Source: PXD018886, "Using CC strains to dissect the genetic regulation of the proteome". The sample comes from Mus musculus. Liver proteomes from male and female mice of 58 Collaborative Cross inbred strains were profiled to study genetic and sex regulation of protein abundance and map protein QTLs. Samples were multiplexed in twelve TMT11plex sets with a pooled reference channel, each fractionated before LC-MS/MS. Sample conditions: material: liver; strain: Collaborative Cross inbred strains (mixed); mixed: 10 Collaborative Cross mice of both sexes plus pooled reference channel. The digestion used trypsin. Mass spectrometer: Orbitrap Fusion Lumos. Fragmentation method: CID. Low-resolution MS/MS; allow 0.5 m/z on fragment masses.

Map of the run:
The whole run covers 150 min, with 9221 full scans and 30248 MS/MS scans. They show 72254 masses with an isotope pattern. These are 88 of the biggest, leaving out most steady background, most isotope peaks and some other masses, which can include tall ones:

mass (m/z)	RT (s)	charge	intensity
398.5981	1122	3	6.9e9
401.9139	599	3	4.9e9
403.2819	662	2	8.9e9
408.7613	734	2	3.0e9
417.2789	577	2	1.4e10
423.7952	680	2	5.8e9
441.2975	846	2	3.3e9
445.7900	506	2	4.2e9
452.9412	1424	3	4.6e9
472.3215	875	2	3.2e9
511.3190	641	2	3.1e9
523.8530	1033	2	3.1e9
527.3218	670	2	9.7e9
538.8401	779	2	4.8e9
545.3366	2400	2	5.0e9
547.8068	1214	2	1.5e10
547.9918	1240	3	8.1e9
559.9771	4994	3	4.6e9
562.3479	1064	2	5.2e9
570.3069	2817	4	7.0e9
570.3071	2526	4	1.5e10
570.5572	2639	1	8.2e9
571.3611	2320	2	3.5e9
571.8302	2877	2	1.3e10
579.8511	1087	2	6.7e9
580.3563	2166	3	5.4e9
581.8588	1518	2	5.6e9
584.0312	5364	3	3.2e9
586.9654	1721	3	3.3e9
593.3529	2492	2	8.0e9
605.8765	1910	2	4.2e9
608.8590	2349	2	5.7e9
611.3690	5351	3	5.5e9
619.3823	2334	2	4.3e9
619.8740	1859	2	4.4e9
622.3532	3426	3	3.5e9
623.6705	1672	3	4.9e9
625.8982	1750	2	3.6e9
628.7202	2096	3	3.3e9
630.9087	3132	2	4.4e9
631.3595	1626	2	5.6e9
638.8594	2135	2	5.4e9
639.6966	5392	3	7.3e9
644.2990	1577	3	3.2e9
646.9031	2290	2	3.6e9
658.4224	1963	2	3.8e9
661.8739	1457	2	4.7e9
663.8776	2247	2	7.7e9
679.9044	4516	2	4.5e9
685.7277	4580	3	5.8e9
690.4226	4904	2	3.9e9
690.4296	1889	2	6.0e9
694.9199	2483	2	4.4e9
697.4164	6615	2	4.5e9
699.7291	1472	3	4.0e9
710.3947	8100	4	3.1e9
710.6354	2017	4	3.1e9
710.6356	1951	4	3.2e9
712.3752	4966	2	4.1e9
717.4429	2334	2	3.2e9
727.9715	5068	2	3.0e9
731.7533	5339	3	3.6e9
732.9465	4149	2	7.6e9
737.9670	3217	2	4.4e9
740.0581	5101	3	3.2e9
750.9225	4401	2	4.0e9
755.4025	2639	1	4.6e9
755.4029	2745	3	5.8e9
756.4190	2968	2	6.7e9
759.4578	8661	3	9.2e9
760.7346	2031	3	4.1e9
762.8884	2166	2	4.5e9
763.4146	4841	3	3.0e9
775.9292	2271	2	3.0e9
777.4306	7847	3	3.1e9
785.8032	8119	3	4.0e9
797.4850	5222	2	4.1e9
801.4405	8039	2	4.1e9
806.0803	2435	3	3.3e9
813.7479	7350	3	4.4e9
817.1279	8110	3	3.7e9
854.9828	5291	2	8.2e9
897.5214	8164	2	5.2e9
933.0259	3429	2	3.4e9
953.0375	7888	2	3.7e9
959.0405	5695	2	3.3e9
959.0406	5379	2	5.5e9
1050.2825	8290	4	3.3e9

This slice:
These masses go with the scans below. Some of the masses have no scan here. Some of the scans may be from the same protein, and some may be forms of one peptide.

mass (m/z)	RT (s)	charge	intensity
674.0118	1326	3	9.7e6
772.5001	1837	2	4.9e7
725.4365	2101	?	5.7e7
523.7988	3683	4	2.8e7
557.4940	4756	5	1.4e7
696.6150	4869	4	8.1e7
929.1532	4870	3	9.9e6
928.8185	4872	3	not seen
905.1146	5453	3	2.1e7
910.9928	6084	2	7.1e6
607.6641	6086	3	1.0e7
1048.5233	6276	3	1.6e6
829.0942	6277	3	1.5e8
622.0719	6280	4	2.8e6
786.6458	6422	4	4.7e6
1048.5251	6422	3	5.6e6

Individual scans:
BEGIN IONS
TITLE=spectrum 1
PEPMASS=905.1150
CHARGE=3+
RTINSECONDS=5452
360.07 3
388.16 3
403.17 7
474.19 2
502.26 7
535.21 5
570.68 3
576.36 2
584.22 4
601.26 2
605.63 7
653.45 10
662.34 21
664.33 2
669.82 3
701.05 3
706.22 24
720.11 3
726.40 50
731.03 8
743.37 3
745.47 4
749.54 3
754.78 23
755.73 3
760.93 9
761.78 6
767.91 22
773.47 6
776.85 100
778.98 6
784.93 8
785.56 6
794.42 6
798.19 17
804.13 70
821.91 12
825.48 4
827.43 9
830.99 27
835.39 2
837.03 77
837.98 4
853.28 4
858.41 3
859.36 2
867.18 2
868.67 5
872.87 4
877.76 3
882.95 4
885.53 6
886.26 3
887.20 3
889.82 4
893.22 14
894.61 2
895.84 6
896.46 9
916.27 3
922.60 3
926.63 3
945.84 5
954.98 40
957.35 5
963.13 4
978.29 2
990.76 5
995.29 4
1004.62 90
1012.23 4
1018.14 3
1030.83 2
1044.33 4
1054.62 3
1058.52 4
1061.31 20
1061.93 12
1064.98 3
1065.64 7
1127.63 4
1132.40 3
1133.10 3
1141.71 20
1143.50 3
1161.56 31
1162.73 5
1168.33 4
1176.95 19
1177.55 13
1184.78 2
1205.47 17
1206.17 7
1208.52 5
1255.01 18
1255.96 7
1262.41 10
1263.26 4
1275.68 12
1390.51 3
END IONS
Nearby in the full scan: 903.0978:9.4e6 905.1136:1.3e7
Fragment ions: y6 at 706.22 | y10 at 1161.56 | y11 +T at 1262.41 | y12 +Q at 1390.51 | y16++ at 893.22 | b11++ at 662.34 | b12++ +Q at 726.40 | b13++ +T at 776.85 | b16++ +PC[Carbamidomethyl]V at 954.98 | b17++ +V at 1004.62 | b18++ +N at 1061.31 | b19++ +C[Carbamidomethyl] at 1141.71 | b20++ +A at 1176.95 | b21++ +G at 1205.47 | b22++ +V at 1255.01 | b11-H2O++ at 653.45 | b13-H2O++ at 767.91 | b15-H2O++ at 896.46 | y10 M+1 at 1162.73 | y11 M+1 at 1263.26
Sequence: [TMT6plex]-VAAVETEHGSIQTPC[Carbamidomethyl]VVNC[Carbamidomethyl]AGVW [near certain]
From: Sarcosine dehydrogenase, mitochondrial (Sardh, Q99LB7)

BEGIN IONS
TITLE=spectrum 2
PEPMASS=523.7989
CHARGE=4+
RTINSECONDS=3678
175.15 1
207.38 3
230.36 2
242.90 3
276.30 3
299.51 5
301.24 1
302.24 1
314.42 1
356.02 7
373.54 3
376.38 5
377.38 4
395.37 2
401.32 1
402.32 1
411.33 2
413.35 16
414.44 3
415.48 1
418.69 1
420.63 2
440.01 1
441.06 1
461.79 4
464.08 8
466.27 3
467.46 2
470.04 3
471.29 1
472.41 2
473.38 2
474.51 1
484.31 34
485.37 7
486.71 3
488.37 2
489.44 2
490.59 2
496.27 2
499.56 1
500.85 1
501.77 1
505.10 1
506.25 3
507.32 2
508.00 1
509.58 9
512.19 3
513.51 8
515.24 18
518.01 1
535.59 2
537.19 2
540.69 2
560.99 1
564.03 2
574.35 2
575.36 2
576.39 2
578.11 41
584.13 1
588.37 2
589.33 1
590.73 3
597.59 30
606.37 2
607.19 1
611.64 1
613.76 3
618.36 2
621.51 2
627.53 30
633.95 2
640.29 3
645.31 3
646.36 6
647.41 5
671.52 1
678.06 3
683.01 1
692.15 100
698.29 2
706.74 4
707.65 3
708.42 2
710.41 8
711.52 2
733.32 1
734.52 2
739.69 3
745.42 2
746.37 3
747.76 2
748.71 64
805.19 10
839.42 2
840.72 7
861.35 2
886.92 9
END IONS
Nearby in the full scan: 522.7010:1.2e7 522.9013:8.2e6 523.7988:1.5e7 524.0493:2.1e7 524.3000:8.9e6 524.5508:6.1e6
Fragment ions: y2 +TR at 276.30 | y3 +H at 413.35 | y4 +A at 484.31 | y5 +L at 597.59 | y6 +L at 710.41 | y8++ +VE at 470.04 | b8++ at 578.11 | b10++ +VE at 692.15 | b11++ +L at 748.71 | b12++ +L at 805.19 | b13++ +A at 840.72 | b3 or b9++ at 627.53 | y3 M+1 at 414.44 | y4 M+1 at 485.37 | y6 M+1 at 711.52
Sequence: [TMT6plex]-QLRPSDVEVELLAHTR [near certain]
From: Sarcosine dehydrogenase, mitochondrial (Sardh, Q99LB7)

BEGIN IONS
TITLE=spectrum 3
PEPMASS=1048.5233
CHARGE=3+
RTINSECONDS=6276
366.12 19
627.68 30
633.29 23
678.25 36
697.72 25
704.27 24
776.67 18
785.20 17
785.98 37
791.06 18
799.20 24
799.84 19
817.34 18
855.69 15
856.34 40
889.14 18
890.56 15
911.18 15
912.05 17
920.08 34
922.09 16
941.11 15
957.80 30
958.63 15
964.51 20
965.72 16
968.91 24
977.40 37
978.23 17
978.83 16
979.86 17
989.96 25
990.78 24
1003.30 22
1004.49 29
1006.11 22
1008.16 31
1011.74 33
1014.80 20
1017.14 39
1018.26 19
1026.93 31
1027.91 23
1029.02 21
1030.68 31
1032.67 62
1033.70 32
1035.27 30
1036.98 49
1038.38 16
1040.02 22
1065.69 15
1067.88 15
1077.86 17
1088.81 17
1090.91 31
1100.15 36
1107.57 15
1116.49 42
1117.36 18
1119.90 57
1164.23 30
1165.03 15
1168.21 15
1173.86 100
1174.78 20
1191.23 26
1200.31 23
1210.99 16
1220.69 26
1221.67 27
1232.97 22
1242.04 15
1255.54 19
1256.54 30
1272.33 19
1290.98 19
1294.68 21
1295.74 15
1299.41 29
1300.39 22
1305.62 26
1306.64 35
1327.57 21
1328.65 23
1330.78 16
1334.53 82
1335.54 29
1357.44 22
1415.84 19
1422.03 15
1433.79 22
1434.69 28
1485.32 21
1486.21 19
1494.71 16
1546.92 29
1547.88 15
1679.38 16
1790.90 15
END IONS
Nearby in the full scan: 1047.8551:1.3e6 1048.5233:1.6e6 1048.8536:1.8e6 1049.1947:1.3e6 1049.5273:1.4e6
Fragment ions: y5 at 633.29 | y6 +A at 704.27 | y7 +I at 817.34 | y8 +F at 964.51 | y12 at 1305.62 | y13 +Q at 1433.79 | y14 +I at 1546.92 | y18++ at 1014.80 | b7 at 1003.30 | b8 +L at 1116.49 | b9++ +H at 627.68 | b10++ +T at 678.25 | b13++ +GWI at 856.34 | b14++ +Q at 920.08 | b15++ +N at 977.40 | b18++ +GGL at 1090.91 | b19++ +F at 1164.23 | b20++ +I at 1220.69 | b21++ +A at 1256.54 | b23++ +SN[Deamidated] at 1357.44 | b25++ +QQ at 1485.32 | b14-H2O++ at 911.18 | b8 M+1 at 1117.36 | y14 M+1 at 1547.88
Sequence: [TMT6plex]-DLEEETGLHTGWIQNGGLFIASN[Deamidated]QQR [toss-up] / [TMT6plex]-DLEEETGLHTGWIQNGGLFIASNQQ[Deamidated]R [long shot] / [TMT6plex]-DLEEETGLHTGWIQNGGLFIASNQ[Deamidated]QR [long shot]
From: Sarcosine dehydrogenase, mitochondrial (Sardh, Q99LB7)

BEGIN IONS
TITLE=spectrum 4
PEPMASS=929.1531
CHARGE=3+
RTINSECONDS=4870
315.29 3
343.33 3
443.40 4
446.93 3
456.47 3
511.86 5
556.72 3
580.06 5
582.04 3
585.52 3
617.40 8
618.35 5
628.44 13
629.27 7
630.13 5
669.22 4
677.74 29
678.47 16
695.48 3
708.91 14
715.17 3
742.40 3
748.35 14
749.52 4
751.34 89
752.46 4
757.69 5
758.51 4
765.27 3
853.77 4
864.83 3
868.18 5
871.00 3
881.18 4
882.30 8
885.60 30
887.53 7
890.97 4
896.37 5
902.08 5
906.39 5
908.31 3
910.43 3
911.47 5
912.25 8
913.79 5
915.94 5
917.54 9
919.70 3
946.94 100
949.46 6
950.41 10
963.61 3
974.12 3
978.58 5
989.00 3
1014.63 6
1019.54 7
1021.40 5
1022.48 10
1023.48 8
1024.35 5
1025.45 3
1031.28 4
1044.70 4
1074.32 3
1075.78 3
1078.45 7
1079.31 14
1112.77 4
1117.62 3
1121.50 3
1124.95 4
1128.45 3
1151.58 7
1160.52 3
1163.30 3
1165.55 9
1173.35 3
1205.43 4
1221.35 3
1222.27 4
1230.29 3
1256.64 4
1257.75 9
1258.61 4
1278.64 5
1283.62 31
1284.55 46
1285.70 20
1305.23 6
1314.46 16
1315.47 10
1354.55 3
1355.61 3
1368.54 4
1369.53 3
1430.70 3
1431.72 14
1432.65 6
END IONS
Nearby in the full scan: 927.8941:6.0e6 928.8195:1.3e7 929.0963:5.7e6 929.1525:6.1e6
Fragment ions: y3 +IQK[TMT6plex] at 617.40 | y4 +M at 748.35 | y5 +H at 885.60 | y6 +H at 1022.48 | y8 +PH at 1256.64 | y9++ +P at 677.74 | y10++ +F at 751.34 | y12++ +FD at 882.30 | b1 +[TMT6plex]-L at 343.33 | b4 +LGD at 628.44 | b7 +EYT at 1021.40 | b9 +FD at 1283.62 | b10 +F at 1430.70 | b14++ at 950.41 | a1 at 315.29 | b4 M+1 at 629.27 | y4 M+1 at 749.52 | y6 M+1 at 1023.48
Sequence: [TMT6plex]-LLGDEYTFDFPPHHHMIQK[TMT6plex] selected as M+2 [near certain]
From: Sarcosine dehydrogenase, mitochondrial (Sardh, Q99LB7)

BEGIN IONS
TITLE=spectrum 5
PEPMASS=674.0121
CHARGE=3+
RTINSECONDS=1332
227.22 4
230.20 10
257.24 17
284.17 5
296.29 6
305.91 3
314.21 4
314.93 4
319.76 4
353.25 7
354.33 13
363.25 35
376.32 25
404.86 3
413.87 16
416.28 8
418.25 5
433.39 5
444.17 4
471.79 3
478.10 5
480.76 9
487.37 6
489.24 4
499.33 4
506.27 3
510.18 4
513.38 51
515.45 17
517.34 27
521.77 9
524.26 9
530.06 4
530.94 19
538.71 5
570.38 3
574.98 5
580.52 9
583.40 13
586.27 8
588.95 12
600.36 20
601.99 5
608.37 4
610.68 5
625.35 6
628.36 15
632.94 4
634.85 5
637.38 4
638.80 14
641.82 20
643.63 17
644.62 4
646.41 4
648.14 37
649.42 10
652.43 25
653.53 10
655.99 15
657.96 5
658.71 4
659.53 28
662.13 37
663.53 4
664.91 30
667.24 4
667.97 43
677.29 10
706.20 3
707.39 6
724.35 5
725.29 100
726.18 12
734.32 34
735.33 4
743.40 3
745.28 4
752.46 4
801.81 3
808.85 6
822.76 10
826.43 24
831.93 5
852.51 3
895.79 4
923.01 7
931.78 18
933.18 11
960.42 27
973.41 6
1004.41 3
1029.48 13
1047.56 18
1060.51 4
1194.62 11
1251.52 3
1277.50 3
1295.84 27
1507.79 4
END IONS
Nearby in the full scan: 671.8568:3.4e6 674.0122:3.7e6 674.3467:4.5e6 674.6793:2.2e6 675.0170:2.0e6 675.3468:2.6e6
Fragment ions: y1 +K[TMT6plex] at 376.32 | y2 +H at 513.38 | y2++ at 257.24 | y3 +D at 628.36 | y4 +P at 725.29 | y4++ at 363.25 | y5 +T at 826.43 | y5++ at 413.87 | y6++ +F at 487.37 | y7 +S at 1060.51 | y7++ at 530.94 | y11++ at 752.46 | y12++ +V at 801.81 | y13++ +T at 852.51 | b2 +[TMT6plex]-ST at 418.25 | b3 +V at 517.34 | b4 +C[Carbamidomethyl] at 677.29 | b5 +G at 734.32 | b7 +PE at 960.42 | b7++ at 480.76 | b8 +S at 1047.56 | b8++ at 524.26 | b9 +F at 1194.62 | b10++ +T at 648.14 | b12 +PD at 1507.79 | b13++ +H at 822.76 | y4-H2O at 707.39 | y7-H2O++ at 521.77 | b3-H2O at 499.33 | b7-H2O++ at 471.79 | b8-H2O at 1029.48 | b8-H2O++ at 515.45 | b9-H2O++ at 588.95 | a3 at 489.24 | y7+++ or y4-H2O++ at 354.33 | precursor-H2O+++ at 667.97 | y4 M+1 at 726.18 | b5 M+1 at 735.33
Sequence: [TMT6plex]-STVC[Carbamidomethyl]GPESFTPDHK[TMT6plex] [near certain]
From: Sarcosine dehydrogenase, mitochondrial (Sardh, Q99LB7)

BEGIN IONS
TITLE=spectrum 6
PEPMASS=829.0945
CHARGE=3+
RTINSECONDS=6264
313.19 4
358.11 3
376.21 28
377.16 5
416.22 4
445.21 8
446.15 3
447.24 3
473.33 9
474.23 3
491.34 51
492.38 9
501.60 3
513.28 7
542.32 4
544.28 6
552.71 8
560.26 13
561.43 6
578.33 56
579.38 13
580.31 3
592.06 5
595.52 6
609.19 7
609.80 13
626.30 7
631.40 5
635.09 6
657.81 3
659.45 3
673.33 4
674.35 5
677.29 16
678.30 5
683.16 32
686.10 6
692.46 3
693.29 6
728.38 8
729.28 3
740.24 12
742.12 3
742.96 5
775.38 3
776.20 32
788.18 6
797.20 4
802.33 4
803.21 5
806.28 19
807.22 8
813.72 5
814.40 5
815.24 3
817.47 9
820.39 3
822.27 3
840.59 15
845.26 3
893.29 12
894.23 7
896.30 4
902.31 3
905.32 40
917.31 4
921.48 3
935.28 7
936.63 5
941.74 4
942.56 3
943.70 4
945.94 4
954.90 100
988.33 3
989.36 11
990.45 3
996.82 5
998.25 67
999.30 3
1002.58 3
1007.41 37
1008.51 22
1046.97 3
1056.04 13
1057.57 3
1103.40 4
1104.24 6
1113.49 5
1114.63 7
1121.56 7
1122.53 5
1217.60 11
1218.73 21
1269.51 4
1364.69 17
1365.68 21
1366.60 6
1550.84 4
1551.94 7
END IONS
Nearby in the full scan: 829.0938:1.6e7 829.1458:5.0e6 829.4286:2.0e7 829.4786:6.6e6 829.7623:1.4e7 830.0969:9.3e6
Fragment ions: y1 +K[TMT6plex] at 376.21 | y2 +D at 491.34 | y3 +S at 578.33 | y4 +V at 677.29 | y5 +E at 806.28 | y7 +WE at 1121.56 | y10++ +PIF at 740.24 | b2 +[TMT6plex]-SV at 416.22 | b3 +G at 473.33 | b5 +GY at 693.29 | b6 +E at 822.27 | b7 +A at 893.29 | b8 +N at 1007.41 | b9++ +P at 552.71 | b10 +I at 1217.60 | b10++ at 609.80 | b11 +F at 1364.69 | b11++ at 683.16 | b12 +W at 1550.84 | b12++ at 776.20 | b13++ +E at 840.59 | b14++ +E at 905.32 | b15++ +V at 954.90 | b16++ +S at 998.25 | y3-H2O at 560.26 | a3 at 445.21 | b8-H2O or b16-H2O++ at 989.36 | y1 M+1 at 377.16 | y2 M+1 at 492.38 | y3 M+1 at 579.38 | y4 M+1 at 678.30 | y5 M+1 at 807.22 | b7 M+1 at 894.23 | b8 M+1 at 1008.51 | y7 M+1 at 1122.53
Sequence: [TMT6plex]-SVGGYEANPIFWEEVSDK[TMT6plex] [near certain]
From: Sarcosine dehydrogenase, mitochondrial (Sardh, Q99LB7)

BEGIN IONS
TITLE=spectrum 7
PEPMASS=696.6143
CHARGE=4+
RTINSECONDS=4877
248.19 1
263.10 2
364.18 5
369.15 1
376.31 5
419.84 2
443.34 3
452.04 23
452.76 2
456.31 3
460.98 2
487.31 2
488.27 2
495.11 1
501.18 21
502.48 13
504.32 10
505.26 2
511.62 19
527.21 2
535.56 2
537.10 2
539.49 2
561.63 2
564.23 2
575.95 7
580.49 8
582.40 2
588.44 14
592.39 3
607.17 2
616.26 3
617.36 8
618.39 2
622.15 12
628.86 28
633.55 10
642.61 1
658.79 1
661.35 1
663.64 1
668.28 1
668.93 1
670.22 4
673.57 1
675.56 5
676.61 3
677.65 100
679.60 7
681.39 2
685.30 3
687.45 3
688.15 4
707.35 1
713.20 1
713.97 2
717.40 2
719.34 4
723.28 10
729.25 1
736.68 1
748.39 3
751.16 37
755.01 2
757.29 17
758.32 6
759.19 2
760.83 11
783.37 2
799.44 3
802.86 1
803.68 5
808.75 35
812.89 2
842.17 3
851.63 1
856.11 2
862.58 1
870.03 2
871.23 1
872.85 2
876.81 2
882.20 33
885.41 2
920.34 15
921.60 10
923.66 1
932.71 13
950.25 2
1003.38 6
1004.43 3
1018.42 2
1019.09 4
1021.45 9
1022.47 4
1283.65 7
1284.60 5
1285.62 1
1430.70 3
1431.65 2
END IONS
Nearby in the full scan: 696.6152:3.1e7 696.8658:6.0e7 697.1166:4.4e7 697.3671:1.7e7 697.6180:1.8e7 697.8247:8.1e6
Fragment ions: y1 +K[TMT6plex] at 376.31 | y2 +Q at 504.32 | y3 +I at 617.36 | y4 +M at 748.39 | y5++ +H at 443.34 | y7++ +HH at 580.49 | y8++ +P at 628.86 | y9++ +P at 677.65 | y9+++ at 452.04 | y10++ +F at 751.16 | y10+++ at 501.18 | y11++ +D at 808.75 | y12++ +F at 882.20 | y12+++ at 588.44 | y13++ +T at 932.71 | y13+++ at 622.15 | b2 +[TMT6plex]-LL at 456.31 | b5 +GDE at 757.29 | b6 +Y at 920.34 | b7 +T at 1021.45 | b9 +FD at 1283.65 | b10 +F at 1430.70 | b15++ at 1018.42 | b16+++ +M at 723.28 | b17+++ +I at 760.83 | y6++ or b7++ at 511.62 | b9-H2O++ or b14+++ at 633.55 | y2 M+1 at 505.26 | y3 M+1 at 618.39 | b5 M+1 at 758.32 | b9 M+1 at 1284.60 | b10 M+1 at 1431.65
Sequence: [TMT6plex]-LLGDEYTFDFPPHHHMIQK[TMT6plex] [near certain]
From: Sarcosine dehydrogenase, mitochondrial (Sardh, Q99LB7)

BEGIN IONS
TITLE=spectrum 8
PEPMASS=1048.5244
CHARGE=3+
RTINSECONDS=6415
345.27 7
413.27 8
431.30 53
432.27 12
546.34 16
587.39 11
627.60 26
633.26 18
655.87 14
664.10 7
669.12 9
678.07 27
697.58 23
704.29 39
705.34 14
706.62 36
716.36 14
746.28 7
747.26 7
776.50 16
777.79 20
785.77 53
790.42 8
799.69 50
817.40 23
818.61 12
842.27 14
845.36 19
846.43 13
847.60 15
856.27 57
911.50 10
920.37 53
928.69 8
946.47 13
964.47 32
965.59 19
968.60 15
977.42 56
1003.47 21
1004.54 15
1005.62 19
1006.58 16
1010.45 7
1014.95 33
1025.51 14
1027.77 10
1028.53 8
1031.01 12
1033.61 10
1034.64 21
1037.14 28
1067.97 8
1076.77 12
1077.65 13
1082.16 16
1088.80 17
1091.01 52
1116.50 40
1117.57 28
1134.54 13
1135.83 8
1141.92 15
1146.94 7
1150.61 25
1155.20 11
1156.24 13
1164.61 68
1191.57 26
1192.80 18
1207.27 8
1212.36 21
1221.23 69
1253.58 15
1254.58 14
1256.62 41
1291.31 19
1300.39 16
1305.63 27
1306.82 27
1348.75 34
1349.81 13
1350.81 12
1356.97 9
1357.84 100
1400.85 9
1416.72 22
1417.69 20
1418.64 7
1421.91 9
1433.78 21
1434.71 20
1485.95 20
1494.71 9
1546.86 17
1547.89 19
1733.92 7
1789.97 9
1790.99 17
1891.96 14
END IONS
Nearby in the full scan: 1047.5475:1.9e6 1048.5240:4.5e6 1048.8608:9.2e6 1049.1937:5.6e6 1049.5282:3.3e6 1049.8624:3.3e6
Fragment ions: y3 +QQR at 431.30 | y4 +N[Deamidated] at 546.34 | y5 +S at 633.26 | y6 +A at 704.29 | y7 +I at 817.40 | y8 +F at 964.47 | y9 +L at 1077.65 | y10 +G at 1134.54 | y11 +G at 1191.57 | y12 +N at 1305.63 | y13 +Q at 1433.78 | y14 +I at 1546.86 | y16 +GW at 1789.97 | y18++ +HT at 1014.95 | b1 +[TMT6plex]-D at 345.27 | b3 +LE at 587.39 | b4 +E at 716.36 | b5 +E at 845.36 | b7 +TG at 1003.47 | b8 +L at 1116.50 | b9 +H at 1253.58 | b10++ +T at 678.07 | b11++ +G at 706.62 | b12++ +W at 799.69 | b13++ +I at 856.27 | b14++ +Q at 920.37 | b15++ +N at 977.42 | b18++ +GGL at 1091.01 | b21++ +FIA at 1256.62 | y3-H2O at 413.27 | b12-H2O++ at 790.42 | b19-H2O++ at 1155.20 | b16++ or y18-H2O++ at 1005.62 | y3 M+1 at 432.27 | y6 M+1 at 705.34 | b5 M+1 at 846.43 | y8 M+1 at 965.59 | b7 M+1 at 1004.54 | b9 M+1 at 1254.58 | y12 M+1 at 1306.82 | y13 M+1 at 1434.71 | y14 M+1 at 1547.89
Sequence: [TMT6plex]-DLEEETGLHTGWIQNGGLFIASN[Deamidated]QQR [very likely] / [TMT6plex]-DLEEETGLHTGWIQNGGLFIASNQQ[Deamidated]R [long shot] / [TMT6plex]-DLEEETGLHTGWIQNGGLFIASNQ[Deamidated]QR [long shot]
From: Sarcosine dehydrogenase, mitochondrial (Sardh, Q99LB7)

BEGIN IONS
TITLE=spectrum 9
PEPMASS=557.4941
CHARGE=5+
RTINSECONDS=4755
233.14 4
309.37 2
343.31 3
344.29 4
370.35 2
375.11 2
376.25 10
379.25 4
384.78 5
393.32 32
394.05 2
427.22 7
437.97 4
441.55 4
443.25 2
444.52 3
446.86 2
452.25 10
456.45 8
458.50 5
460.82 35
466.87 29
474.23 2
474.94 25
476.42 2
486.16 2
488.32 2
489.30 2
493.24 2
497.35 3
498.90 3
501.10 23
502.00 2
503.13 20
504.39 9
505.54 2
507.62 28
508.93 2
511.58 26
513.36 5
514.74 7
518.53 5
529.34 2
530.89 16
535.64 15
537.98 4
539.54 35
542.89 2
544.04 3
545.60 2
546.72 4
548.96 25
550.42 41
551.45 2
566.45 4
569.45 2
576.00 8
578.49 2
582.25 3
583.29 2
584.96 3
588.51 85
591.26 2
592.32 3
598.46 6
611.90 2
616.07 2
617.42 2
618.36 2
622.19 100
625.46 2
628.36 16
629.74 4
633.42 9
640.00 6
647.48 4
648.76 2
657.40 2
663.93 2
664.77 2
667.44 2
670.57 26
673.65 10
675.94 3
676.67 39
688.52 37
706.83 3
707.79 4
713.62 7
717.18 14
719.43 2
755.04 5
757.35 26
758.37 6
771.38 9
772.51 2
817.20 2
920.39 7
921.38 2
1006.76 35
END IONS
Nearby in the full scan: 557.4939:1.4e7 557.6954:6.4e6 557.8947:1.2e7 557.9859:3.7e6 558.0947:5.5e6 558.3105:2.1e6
Same neutral mass as scan 7, in a different charge state, but 2 min earlier. Recurring here: that scan's b5, b6, y1, y2, y9+++, y10+++, y12+++ and y13+++.
Fragment ions: y1 +K[TMT6plex] at 376.25 | y2 +Q at 504.39 | y9+++ at 452.25 | y10+++ +F at 501.10 | y11+++ +D at 539.54 | y12+++ +F at 588.51 | y13+++ +T at 622.19 | y14+++ +Y at 676.67 | b1 +[TMT6plex]-L at 343.31 | b2 +L at 456.45 | b3 +G at 513.36 | b4 +D at 628.36 | b5 +E at 757.35 | b6 +Y at 920.39 | b6++ at 460.82 | b9-H2O++ at 633.42 | y2 M+1 at 505.54 | b5 M+1 at 758.37 | b6 M+1 at 921.38
Sequence: [TMT6plex]-LLGDEYTFDFPPHHHMIQK[TMT6plex] [near certain]
From: Sarcosine dehydrogenase, mitochondrial (Sardh, Q99LB7)

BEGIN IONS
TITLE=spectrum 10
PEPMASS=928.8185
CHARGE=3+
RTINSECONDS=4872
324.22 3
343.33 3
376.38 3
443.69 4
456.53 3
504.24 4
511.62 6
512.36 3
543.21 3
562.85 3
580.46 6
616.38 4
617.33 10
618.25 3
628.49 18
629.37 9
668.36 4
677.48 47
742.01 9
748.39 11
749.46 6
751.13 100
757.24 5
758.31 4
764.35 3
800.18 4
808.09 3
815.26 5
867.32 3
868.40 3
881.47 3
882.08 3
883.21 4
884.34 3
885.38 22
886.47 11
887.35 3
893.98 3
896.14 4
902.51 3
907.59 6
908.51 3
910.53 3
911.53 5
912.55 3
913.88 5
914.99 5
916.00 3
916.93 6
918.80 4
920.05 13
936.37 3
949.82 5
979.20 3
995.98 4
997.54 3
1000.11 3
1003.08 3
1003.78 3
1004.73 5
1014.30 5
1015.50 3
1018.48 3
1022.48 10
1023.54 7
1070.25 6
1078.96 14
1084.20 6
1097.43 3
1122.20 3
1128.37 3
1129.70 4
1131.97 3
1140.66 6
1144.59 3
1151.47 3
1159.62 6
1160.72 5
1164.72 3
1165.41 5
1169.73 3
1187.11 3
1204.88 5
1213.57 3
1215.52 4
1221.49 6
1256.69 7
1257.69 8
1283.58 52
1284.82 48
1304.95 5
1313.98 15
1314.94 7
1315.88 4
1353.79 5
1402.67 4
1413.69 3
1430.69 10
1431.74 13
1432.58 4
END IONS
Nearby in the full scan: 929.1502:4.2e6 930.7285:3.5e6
Fragment ions: y2 +QK[TMT6plex] at 504.24 | y3 +I at 617.33 | y4 +M at 748.39 | y5 +H at 885.38 | y6 +H at 1022.48 | y7 +H at 1159.62 | y8 +P at 1256.69 | y9++ +P at 677.48 | y10++ +F at 751.13 | y15++ at 1078.96 | b9 at 1283.58 | b10 +F at 1430.69 | b15++ at 1018.48 | y5-NH3 at 868.40 | y10-H2O++ at 742.01 | b4 or y8++ at 628.49 | y3 M+1 at 618.25 | y4 M+1 at 749.46 | y5 M+1 at 886.47 | y6 M+1 at 1023.54 | y7 M+1 at 1160.72
Sequence: [TMT6plex]-LLGDEYTFDFPPHHHMIQK[TMT6plex] selected as M+1 [near certain]
From: Sarcosine dehydrogenase, mitochondrial (Sardh, Q99LB7)

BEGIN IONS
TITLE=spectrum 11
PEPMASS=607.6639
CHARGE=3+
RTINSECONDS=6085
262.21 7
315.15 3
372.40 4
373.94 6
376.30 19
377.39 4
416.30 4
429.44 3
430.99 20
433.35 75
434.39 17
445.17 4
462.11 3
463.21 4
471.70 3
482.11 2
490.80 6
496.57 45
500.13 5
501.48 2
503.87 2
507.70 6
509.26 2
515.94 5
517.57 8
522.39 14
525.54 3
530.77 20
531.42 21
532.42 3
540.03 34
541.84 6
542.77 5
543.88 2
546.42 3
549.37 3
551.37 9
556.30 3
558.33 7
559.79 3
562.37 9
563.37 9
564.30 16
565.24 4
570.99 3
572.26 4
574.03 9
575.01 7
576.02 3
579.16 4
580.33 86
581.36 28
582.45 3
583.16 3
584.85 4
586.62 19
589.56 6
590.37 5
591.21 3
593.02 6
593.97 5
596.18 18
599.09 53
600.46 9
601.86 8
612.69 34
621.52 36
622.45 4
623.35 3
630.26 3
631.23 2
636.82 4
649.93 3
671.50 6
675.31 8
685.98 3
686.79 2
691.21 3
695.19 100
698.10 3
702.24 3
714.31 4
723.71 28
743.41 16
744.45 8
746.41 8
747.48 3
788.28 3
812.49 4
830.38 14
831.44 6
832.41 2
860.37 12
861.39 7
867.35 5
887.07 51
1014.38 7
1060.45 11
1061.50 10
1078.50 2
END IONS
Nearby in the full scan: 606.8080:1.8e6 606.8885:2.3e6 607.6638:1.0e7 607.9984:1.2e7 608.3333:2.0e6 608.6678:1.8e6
Fragment ions: y1 +K[TMT6plex] at 376.30 | y2 +G at 433.35 | y3 +F at 580.33 | y4 +Y at 743.41 | y5 +S at 830.38 | b5 at 599.09 | b6 +F at 746.41 | b7 +N at 860.37 | b7++ at 430.99 | b8++ +M at 496.57 | b9 +S at 1078.50 | b9++ at 540.03 | b10++ +Y at 621.52 | b11++ +F at 695.19 | y3-H2O at 562.37 | b9-H2O at 1060.45 | b9-H2O++ at 530.77 | precursor-H2O+++ at 601.86 | y1 M+1 at 377.39 | y2 M+1 at 434.39 | y4 M+1 at 744.45 | b6 M+1 at 747.48 | y5 M+1 at 831.44 | b7 M+1 at 861.39
Sequence: [TMT6plex]-GAAAVFNMSYFGK[TMT6plex] [near certain]
From: Sarcosine dehydrogenase, mitochondrial (Sardh, Q99LB7)

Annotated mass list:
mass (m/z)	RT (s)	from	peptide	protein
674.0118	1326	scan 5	[TMT6plex]-STVC[Carbamidomethyl]GPESFTPDHK[TMT6plex]	Sardh
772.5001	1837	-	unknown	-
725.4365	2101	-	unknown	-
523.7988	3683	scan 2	[TMT6plex]-QLRPSDVEVELLAHTR	Sardh
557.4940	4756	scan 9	[TMT6plex]-LLGDEYTFDFPPHHHMIQK[TMT6plex]	Sardh
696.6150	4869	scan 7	[TMT6plex]-LLGDEYTFDFPPHHHMIQK[TMT6plex]	Sardh
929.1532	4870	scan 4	[TMT6plex]-LLGDEYTFDFPPHHHMIQK[TMT6plex] selected as M+2	Sardh
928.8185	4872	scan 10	[TMT6plex]-LLGDEYTFDFPPHHHMIQK[TMT6plex] selected as M+1	Sardh
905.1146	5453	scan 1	[TMT6plex]-VAAVETEHGSIQTPC[Carbamidomethyl]VVNC[Carbamidomethyl]AGVW	Sardh
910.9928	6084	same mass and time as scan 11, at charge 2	[TMT6plex]-GAAAVFNMSYFGK[TMT6plex]	Sardh
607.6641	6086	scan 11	[TMT6plex]-GAAAVFNMSYFGK[TMT6plex]	Sardh
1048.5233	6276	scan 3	[TMT6plex]-DLEEETGLHTGWIQNGGLFIASN[Deamidated]QQR (site uncertain)	Sardh
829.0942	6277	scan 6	[TMT6plex]-SVGGYEANPIFWEEVSDK[TMT6plex]	Sardh
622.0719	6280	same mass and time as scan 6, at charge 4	[TMT6plex]-SVGGYEANPIFWEEVSDK[TMT6plex]	Sardh
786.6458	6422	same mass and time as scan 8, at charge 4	[TMT6plex]-DLEEETGLHTGWIQNGGLFIASN[Deamidated]QQR (site uncertain)	Sardh
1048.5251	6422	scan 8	[TMT6plex]-DLEEETGLHTGWIQNGGLFIASN[Deamidated]QQR (site uncertain)	Sardh

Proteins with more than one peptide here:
- Scans 1, 2, 3, 4, 5, 6, 7, 8, 9, 10 and 11: 7 peptides of Sarcosine dehydrogenase, mitochondrial (Sardh, Q99LB7). These scans cover residues 116-131, 137-162, 253-275, 328-345, 379-392, 542-560 and 567-579 of its 919 residues.